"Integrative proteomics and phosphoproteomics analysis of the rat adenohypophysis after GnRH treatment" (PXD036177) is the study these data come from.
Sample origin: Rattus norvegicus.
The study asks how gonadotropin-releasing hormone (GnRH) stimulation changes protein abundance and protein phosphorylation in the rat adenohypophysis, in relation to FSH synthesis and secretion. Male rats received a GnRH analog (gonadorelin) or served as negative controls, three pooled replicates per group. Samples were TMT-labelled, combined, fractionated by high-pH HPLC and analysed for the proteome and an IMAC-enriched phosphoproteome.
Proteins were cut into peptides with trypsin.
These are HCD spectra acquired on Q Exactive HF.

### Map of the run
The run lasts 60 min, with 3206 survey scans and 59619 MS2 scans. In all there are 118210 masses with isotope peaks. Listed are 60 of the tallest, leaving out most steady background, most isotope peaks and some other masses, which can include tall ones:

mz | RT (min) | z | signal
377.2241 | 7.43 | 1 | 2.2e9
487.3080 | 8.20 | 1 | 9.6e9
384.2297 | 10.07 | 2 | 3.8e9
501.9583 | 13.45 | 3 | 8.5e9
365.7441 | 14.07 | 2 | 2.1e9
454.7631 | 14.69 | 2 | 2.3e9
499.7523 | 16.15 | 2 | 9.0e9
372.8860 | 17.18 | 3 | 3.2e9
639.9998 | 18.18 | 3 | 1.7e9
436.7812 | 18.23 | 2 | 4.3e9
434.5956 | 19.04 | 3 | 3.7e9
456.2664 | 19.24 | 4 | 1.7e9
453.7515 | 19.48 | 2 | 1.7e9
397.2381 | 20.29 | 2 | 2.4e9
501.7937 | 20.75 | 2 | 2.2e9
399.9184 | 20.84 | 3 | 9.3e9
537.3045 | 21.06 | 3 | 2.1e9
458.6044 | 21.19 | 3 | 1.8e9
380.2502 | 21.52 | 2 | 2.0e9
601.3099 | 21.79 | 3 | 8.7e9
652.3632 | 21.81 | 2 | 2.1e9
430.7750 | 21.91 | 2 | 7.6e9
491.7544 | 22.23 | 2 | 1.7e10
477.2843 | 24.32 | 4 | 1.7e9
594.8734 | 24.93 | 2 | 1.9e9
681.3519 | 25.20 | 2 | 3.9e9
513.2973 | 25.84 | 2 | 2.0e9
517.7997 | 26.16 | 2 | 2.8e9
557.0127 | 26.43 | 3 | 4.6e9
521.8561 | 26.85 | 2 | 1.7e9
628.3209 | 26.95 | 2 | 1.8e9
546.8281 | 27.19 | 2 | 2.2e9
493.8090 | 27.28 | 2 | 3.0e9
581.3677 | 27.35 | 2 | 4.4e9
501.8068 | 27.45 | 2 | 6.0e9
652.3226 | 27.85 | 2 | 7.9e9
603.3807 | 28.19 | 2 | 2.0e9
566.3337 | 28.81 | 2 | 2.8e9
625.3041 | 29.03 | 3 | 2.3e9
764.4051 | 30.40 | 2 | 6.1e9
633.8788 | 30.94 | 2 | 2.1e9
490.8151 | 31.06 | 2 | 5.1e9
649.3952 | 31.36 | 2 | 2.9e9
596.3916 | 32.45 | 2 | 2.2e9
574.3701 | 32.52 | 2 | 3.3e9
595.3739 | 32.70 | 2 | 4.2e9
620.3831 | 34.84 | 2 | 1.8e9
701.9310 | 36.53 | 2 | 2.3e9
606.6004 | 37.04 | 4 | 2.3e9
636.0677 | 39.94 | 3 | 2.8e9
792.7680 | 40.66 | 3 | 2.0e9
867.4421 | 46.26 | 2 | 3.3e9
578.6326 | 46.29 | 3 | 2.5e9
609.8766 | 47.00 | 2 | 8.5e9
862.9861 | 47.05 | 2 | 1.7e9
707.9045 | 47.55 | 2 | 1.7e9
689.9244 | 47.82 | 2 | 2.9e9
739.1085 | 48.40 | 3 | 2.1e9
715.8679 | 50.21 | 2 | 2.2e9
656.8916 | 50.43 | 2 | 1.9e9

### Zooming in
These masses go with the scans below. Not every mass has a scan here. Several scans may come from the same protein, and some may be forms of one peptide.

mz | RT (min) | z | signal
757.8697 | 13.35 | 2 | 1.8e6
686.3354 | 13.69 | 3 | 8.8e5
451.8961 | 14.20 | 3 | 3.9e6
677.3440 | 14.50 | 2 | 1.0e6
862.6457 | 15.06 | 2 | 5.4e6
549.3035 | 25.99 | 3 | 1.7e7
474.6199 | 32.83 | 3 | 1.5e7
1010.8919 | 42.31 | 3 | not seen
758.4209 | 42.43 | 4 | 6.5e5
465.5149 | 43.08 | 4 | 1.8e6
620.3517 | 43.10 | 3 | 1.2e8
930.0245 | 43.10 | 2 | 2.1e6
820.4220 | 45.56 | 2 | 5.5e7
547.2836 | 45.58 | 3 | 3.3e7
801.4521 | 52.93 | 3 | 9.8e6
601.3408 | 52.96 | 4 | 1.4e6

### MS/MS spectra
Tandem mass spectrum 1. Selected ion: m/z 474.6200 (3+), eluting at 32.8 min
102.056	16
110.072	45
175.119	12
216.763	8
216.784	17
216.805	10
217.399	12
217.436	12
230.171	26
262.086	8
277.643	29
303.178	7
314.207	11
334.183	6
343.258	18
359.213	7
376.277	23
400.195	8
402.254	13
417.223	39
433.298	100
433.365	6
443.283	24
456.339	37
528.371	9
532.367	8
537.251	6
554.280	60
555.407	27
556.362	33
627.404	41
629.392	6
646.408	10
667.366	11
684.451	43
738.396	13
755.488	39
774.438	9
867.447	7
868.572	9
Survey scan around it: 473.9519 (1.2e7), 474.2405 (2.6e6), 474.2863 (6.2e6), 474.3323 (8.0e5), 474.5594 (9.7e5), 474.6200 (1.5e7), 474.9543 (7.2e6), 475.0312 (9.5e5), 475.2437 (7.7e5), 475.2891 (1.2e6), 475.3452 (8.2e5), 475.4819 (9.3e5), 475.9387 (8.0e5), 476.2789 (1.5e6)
Identified fragments: 175.119 [y1 +R] | 303.178 [y2 +Q] | 417.223 [y3 +N] | 554.280 [y4 +H] | 277.643 [y4(2+)] | 667.366 [y5 +L] | 334.183 [y5(2+)] | 738.396 [y6 +A] | 867.447 [y7 +E] | 343.258 [b1 +[TMT6plex]-I] | 456.339 [b2 +I] | 555.407 [b3 +V] | 684.451 [b4 +E] | 755.488 [b5 +A] | 868.572 [b6 +L] | 400.195 [y3-NH3] | 537.251 [y4-NH3] | 102.056 [imm E] | 110.072 [imm H] | 230.171 [cleaved tag]
Likeliest peptide: [TMT6plex]-IIVEALHNQR
Confidence in the match: secure, 99%
Alternatives: none

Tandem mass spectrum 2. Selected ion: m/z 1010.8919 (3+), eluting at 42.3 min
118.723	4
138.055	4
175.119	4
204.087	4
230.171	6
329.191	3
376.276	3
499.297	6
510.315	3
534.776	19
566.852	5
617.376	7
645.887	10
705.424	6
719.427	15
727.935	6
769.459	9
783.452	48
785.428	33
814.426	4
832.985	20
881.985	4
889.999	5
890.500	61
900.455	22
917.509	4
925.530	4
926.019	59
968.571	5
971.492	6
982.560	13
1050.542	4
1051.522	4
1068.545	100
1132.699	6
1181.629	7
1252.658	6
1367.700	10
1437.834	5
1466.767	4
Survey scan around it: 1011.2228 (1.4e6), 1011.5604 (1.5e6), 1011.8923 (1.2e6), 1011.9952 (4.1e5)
Identified fragments: 175.119 [y1 +R] | 499.297 [y4 +PVQ] | 785.428 [y7 +GQT] | 510.315 [b5(2+)] | 1132.699 [b6 +I] | 566.852 [b6(2+)] | 617.376 [b7(2+) +T] | 645.887 [b8(2+) +G] | 1437.834 [b9 +F] | 719.427 [b9(2+)] | 783.452 [b10(2+) +Q] | 832.985 [b11(2+) +V] | 890.500 [b12(2+) +D] | 926.019 [b13(2+) +A] | 982.560 [b14(2+) +I] | 1050.542 [y10-NH3] | 881.985 [b12-NH3(2+)] | 917.509 [b13-NH3(2+)] | 230.171 [cleaved tag]
Likeliest peptide: [TMT6plex]-TK[TMT6plex]TETITGFQVDAIPANGQTPVQR
Confidence in the match: secure, 99%
Alternatives: none

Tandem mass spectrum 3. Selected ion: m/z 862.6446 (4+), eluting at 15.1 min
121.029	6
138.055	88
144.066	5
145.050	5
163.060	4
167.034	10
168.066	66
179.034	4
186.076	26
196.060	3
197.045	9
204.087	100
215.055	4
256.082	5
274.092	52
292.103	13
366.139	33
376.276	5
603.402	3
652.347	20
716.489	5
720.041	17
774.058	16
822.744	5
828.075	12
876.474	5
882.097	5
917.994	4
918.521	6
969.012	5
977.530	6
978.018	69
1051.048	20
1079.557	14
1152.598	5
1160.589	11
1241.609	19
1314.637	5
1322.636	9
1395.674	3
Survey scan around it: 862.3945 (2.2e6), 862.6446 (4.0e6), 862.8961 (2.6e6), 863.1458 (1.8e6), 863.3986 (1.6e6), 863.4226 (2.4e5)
Identified fragments: 376.276 [y1 +K[TMT6plex]] | 603.402 [y3 +QV] | 716.489 [y4 +I] | 138.055 [HexNAc fragment oxonium] | 144.066 [HexNAc fragment oxonium] | 168.066 [HexNAc-2H2O oxonium] | 186.076 [HexNAc-H2O oxonium] | 204.087 [HexNAc oxonium] | 274.092 [NeuAc-H2O oxonium] | 292.103 [NeuAc oxonium] | 366.139 [HexHexNAc oxonium] | 652.347 [Y1(3+)] | 720.041 [Y2(3+)] | 774.058 [Y3(3+)] | 828.075 [Y4(3+)] | 876.474 [Y0(2+)] | 882.097 [Y5(3+)] | 978.018 [Y1(2+)] | 1051.048 [Y1+Fuc(2+)] | 1079.557 [Y2(2+)] | 1152.598 [Y2+Fuc(2+)] | 1160.589 [Y3(2+)] | 1241.609 [Y4(2+)] | 1322.636 [Y5(2+)]
Likeliest peptide: [TMT6plex]-DN[Glycan:HexNAc3Hex4Fuc1NeuAc1]HTHSDIQVK[TMT6plex] picked at isotope +1
Confidence in the match: probable, 90%
Alternatives: none

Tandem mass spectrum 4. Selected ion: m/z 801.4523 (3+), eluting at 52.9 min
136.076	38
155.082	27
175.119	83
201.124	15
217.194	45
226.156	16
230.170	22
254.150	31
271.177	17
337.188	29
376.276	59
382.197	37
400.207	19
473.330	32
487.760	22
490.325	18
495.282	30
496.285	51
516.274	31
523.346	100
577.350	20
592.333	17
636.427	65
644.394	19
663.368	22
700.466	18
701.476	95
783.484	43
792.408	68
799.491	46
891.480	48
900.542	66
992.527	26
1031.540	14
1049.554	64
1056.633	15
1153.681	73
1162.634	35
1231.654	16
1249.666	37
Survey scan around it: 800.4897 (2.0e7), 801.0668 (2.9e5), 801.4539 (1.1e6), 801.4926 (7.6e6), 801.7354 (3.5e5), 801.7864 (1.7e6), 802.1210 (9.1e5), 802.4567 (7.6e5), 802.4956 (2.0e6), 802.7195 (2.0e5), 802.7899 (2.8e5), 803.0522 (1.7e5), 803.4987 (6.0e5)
Identified fragments: 376.276 [y1 +K[TMT6plex]] | 523.346 [y2 +F] | 636.427 [y3 +L] | 799.491 [y4 +Y] | 900.542 [y5 +T] | 1056.633 [y7 +GV] | 1153.681 [y8 +P] | 577.350 [y8(2+)] | 592.333 [b3 +[TMT6plex]-NTF] | 663.368 [b4 +A] | 792.408 [b5 +E] | 891.480 [b6 +V] | 992.527 [b7 +T] | 1049.554 [b8 +G] | 1162.634 [b9 +L] | 1249.666 [b10 +S] | 1031.540 [b8-H2O] | 1231.654 [b10-H2O] | 155.082 [int(PG)] | 201.124 [int(VT)] | 254.150 [int(PGV)] | 136.076 [imm Y] | 230.170 [cleaved tag]
Likeliest peptide: [TMT6plex]-NTFAEVTGLSPGVTYLFK[TMT6plex]
Confidence in the match: secure, 99%
Alternatives: none

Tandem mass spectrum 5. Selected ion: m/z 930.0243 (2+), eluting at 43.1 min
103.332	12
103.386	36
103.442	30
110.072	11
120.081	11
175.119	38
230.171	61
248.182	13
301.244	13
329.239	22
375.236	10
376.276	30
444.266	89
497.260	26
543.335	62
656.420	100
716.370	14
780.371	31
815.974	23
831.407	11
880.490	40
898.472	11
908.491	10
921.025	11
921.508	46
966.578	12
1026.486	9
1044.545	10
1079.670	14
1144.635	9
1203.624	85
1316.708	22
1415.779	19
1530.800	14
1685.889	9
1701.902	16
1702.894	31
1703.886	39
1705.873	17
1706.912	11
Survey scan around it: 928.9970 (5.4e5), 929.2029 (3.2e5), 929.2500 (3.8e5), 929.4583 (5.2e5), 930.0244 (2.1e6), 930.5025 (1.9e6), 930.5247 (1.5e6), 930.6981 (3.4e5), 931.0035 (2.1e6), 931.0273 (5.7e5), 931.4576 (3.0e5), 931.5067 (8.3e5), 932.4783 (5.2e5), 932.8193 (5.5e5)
Identified fragments: 175.119 [y1 +R] | 497.260 [y4 +HGQ] | 780.371 [y7 +PGE] | 1203.624 [y11] | 1316.708 [y12 +L] | 1415.779 [y13 +V] | 1530.800 [y14 +D] | 329.239 [b1 +[TMT6plex]-V] | 444.266 [b2 +D] | 543.335 [b3 +V] | 656.420 [b4 +L] | 966.578 [b7 +PVN] | 1079.670 [b8 +L] | 301.244 [a1] | 921.508 [parent-NH3(2+)] | 110.072 [imm H] | 230.171 [cleaved tag]
Likeliest peptide: [TMT6plex]-VDVLPVNLPGEHGQR
Confidence in the match: secure, 99%
Alternatives: none

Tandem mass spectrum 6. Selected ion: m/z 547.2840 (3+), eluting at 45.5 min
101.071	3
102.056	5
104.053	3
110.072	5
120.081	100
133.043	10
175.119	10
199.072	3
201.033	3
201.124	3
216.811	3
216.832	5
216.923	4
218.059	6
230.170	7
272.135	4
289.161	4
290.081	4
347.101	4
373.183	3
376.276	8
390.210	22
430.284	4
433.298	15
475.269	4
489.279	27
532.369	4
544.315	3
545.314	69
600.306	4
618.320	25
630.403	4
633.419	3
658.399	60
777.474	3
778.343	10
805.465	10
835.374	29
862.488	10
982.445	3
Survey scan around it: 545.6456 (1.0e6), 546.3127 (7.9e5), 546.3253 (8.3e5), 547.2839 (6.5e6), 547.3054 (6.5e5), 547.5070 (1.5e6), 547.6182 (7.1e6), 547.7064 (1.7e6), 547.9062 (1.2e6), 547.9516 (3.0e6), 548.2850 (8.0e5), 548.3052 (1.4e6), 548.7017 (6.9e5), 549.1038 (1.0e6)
Identified fragments: 175.119 [y1 +R] | 289.161 [y2 +N] | 390.210 [y3 +T] | 489.279 [y4 +V] | 618.320 [y5 +E] | 835.374 [y7 +GC[Carbamidomethyl]] | 982.445 [y8 +F] | 430.284 [b2 +[TMT6plex]-SL] | 545.314 [b3 +D] | 658.399 [b4 +L] | 805.465 [b5 +F] | 862.488 [b6 +G] | 272.135 [y2-NH3] | 373.183 [y3-NH3] | 600.306 [y5-H2O] | 630.403 [a4] | 777.474 [a5] | 201.124 [int(VT)] | 218.059 [int(GC[Carbamidomethyl])] | 290.081 [int(C[Carbamidomethyl]E)] | 347.101 [int(GC[Carbamidomethyl]E)] | 102.056 [imm E] | 120.081 [imm F] | 133.043 [imm C(cam)] | 230.170 [cleaved tag]
Likeliest peptide: [TMT6plex]-SLDLFGC[Carbamidomethyl]EVTNR
Confidence in the match: secure, 99%
Alternatives: none

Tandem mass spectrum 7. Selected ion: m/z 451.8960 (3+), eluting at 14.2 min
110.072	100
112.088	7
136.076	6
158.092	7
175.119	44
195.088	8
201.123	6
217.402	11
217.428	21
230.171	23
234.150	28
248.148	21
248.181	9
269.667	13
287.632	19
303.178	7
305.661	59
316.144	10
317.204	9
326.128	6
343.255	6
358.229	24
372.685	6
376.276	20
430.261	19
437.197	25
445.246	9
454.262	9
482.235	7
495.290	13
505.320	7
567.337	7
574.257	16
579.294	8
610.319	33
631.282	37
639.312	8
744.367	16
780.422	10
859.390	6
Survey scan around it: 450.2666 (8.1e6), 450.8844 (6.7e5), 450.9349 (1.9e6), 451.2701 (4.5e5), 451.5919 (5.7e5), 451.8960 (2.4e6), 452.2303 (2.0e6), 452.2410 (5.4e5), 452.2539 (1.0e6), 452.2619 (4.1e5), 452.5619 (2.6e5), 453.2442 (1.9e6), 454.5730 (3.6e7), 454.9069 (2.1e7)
Identified fragments: 175.119 [y1 +R] | 437.197 [y3 +MM] | 574.257 [y4 +H] | 287.632 [y4(2+)] | 631.282 [y5 +G] | 316.144 [y5(2+)] | 744.367 [y6 +L] | 372.685 [y6(2+)] | 859.390 [y7 +D] | 358.229 [b1 +[TMT6plex]-Q] | 495.290 [b2 +H] | 248.148 [b2(2+)] | 610.319 [b3 +D] | 305.661 [b3(2+)] | 780.422 [b5 +LG] | 158.092 [y1-NH3] | 195.088 [int(GH)] | 326.128 [int(GHM)] | 110.072 [imm H] | 112.088 [imm R-NH3] | 230.171 [cleaved tag]
Likeliest peptide: [TMT6plex]-QHDLGHMMR
Confidence in the match: secure, 99%
Alternatives: none

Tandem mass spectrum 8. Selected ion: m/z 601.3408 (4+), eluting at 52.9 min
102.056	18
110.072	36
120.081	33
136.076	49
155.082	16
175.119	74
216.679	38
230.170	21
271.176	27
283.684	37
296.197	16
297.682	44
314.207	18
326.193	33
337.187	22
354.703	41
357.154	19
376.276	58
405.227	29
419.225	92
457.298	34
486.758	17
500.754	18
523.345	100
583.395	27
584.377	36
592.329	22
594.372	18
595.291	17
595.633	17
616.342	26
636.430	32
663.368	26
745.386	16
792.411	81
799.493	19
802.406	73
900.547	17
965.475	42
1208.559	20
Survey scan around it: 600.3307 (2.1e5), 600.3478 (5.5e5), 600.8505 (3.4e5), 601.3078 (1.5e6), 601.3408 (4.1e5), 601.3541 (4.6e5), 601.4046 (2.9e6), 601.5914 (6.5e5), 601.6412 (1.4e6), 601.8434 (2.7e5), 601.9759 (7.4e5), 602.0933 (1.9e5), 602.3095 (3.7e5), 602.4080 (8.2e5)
Same neutral mass as scan 4, in a different charge state and at about the same time. The peaks in common include scan 4's b3, b4, b5, y1, y2, y3, y4 and y5.
Identified fragments: 376.276 [y1 +K[TMT6plex]] | 523.345 [y2 +F] | 636.430 [y3 +L] | 799.493 [y4 +Y] | 900.547 [y5 +T] | 592.329 [b3 +[TMT6plex]-NTF] | 663.368 [b4 +A] | 792.411 [b5 +E] | 102.056 [imm E] | 120.081 [imm F] | 136.076 [imm Y] | 230.170 [cleaved tag]
Likeliest peptide: [TMT6plex]-NTFAEVTGLSPGVTYLFK[TMT6plex]
Confidence in the match: probable, 90%
Alternatives: none
Probable co-eluting peptide: [TMT6plex]-IGGHGGEYGEEALQR, charge 3, m/z 601.31; its peaks: 175.119 [y1] | 457.298 [b3] | 616.342 [y5] | 745.386 [y6] | 802.406 [y7] | 965.475 [y8] | 1208.559 [y11]

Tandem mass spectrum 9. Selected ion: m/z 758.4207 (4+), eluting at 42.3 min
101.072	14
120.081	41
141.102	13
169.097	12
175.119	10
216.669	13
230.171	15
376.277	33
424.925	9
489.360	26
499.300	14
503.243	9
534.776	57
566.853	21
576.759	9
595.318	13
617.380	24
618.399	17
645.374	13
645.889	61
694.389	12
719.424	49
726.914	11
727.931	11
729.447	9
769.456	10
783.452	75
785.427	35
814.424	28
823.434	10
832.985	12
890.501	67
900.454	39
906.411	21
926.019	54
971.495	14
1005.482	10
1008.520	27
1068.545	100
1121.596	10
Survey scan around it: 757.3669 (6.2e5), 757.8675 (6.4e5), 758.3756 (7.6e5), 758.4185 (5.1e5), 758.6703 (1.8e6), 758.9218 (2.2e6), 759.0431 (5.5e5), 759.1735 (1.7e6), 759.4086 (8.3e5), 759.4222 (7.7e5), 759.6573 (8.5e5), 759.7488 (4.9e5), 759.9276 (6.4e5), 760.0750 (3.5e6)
The same neutral mass as scan 2, at another charge and at about the same time. Shared peaks include that scan's b9(2+), b10(2+), b11(2+), b12(2+), b13(2+), y1, y4 and y7.
Identified fragments: 175.119 [y1 +R] | 499.300 [y4 +PVQ] | 785.427 [y7 +GQT] | 566.853 [b6(2+)] | 617.380 [b7(2+) +T] | 645.889 [b8(2+) +G] | 719.424 [b9(2+) +F] | 783.452 [b10(2+) +Q] | 832.985 [b11(2+) +V] | 890.501 [b12(2+) +D] | 926.019 [b13(2+) +A] | 141.102 [int(PA-CO)] | 169.097 [int(PA)] | 101.072 [imm Q] | 120.081 [imm F] | 230.171 [cleaved tag]
Likeliest peptide: [TMT6plex]-TK[TMT6plex]TETITGFQVDAIPANGQTPVQR
Confidence in the match: secure, 99%
Alternatives: none

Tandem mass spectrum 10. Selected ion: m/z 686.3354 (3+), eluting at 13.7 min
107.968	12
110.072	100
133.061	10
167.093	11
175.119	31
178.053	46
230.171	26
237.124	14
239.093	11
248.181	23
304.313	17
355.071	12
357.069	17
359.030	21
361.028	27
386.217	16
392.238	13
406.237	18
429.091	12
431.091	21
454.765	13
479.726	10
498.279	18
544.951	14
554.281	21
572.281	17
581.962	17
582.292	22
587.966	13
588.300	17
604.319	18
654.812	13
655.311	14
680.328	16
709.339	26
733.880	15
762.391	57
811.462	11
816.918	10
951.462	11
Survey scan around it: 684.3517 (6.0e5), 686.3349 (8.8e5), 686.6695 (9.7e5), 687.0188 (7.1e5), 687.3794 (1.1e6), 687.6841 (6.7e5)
Identified fragments: 133.061 [y1 +N] | 811.462 [b6] | 406.237 [b6(2+)] | 454.765 [b7(2+) +P] | 498.279 [b8(2+) +S] | 604.319 [b10(2+) +PD] | 733.880 [b13(2+) +GTT] | 762.391 [b14(2+) +G] | 680.328 [parent-H2O(3+)] | 110.072 [imm H] | 230.171 [cleaved tag]
Likeliest peptide: [TMT6plex]-RPGAAEPSPDGTTGHTYN
Confidence in the match: favoured, 70%
Alternatives: none

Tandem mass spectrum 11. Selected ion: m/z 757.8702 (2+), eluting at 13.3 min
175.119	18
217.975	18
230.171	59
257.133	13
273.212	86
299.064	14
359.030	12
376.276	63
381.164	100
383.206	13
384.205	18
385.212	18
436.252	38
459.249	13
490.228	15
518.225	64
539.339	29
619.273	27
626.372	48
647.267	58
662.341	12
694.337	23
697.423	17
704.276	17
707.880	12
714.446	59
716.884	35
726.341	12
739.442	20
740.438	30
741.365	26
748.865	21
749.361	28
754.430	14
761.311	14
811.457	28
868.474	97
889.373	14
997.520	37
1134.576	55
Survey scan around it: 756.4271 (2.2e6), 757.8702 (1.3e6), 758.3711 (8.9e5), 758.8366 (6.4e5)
Identified fragments: 376.276 [y1 +K[TMT6plex]] | 539.339 [y2 +Y] | 626.372 [y3 +S] | 754.430 [y4 +Q] | 811.457 [y5 +G] | 868.474 [y6 +G] | 997.520 [y7 +E] | 1134.576 [y8 +H] | 381.164 [b1 +[TMT6plex]-C[Trioxidation]] | 518.225 [b2 +H] | 647.267 [b3 +E] | 761.311 [b5 +GG] | 889.373 [b6 +Q] | 490.228 [a2] | 619.273 [a3] | 748.865 [parent-H2O(2+)] | 749.361 [parent-NH3(2+)] | 230.171 [cleaved tag]
Likeliest peptide: [TMT6plex]-C[Trioxidation]HEGGQSYK[TMT6plex]
Confidence in the match: probable, 90%
Alternatives: none

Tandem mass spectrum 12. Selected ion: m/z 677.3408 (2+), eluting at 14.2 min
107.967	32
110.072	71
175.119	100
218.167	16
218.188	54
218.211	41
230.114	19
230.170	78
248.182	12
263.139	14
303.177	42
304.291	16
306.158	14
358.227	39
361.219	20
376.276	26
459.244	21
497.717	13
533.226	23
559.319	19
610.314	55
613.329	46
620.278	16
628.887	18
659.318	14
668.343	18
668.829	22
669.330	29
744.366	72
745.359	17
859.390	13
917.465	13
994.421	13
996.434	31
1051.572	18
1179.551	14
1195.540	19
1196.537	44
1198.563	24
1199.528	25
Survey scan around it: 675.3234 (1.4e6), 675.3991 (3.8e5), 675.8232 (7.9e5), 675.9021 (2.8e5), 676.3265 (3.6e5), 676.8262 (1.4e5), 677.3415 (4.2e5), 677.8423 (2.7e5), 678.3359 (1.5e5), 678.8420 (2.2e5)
Same neutral mass as scan 7, at another charge and at about the same time. Shared peaks include scan 7's b1, b3, y1, y6 and y7.
Identified fragments: 175.119 [y1 +R] | 306.158 [y2 +M] | 744.366 [y6] | 859.390 [y7 +D] | 996.434 [y8 +H] | 358.227 [b1 +[TMT6plex]-Q] | 610.314 [b3 +HD] | 917.465 [b6 +LGH] | 459.244 [b6(2+)] | 1179.551 [b8 +MM] | 668.343 [parent-H2O(2+)] | 668.829 [parent-NH3(2+)] | 110.072 [imm H] | 230.170 [cleaved tag] | 669.330 [parent-NH3(2+) M+1]
Likeliest peptide: [TMT6plex]-QHDLGHMMR
Confidence in the match: secure, 99%
Alternatives: none

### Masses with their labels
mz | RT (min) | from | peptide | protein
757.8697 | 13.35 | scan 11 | [TMT6plex]-C[Trioxidation]HEGGQSYK[TMT6plex] | Fn1
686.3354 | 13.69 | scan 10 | [TMT6plex]-RPGAAEPSPDGTTGHTYN (uncertain) | Fn1, if the peptide is right
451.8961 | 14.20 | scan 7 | [TMT6plex]-QHDLGHMMR | Fn1
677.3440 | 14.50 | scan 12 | [TMT6plex]-QHDLGHMMR | Fn1
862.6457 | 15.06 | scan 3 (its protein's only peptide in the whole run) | [TMT6plex]-DN[Glycan:HexNAc3Hex4Fuc1NeuAc1]HTHSDIQVK[TMT6plex] picked at isotope +1 | Pld3 (rests on one peptide)
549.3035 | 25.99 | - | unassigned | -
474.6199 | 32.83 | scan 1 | [TMT6plex]-IIVEALHNQR | Fn1
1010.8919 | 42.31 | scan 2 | [TMT6plex]-TK[TMT6plex]TETITGFQVDAIPANGQTPVQR | Fn1
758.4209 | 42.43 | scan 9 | [TMT6plex]-TK[TMT6plex]TETITGFQVDAIPANGQTPVQR | Fn1
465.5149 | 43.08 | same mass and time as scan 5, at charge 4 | [TMT6plex]-VDVLPVNLPGEHGQR | Fn1
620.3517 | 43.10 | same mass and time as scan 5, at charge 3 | [TMT6plex]-VDVLPVNLPGEHGQR | Fn1
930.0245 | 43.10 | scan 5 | [TMT6plex]-VDVLPVNLPGEHGQR | Fn1
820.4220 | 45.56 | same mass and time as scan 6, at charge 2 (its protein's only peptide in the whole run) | [TMT6plex]-SLDLFGC[Carbamidomethyl]EVTNR | Anp32b (rests on one peptide)
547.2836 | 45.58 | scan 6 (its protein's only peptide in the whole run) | [TMT6plex]-SLDLFGC[Carbamidomethyl]EVTNR | Anp32b (rests on one peptide)
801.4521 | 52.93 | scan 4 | [TMT6plex]-NTFAEVTGLSPGVTYLFK[TMT6plex] | Fn1
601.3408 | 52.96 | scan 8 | [TMT6plex]-NTFAEVTGLSPGVTYLFK[TMT6plex] | Fn1

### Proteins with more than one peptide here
- Scans 1, 2, 4, 5, 7, 8, 9, 11 and 12: 6 peptides of Fibronectin (Fn1, P04937). These scans cover residues 142-150, 487-495, 938-952, 958-975, 1926-1949 and 2260-2269 of its 2477 residues. Scan 10 may belong here too.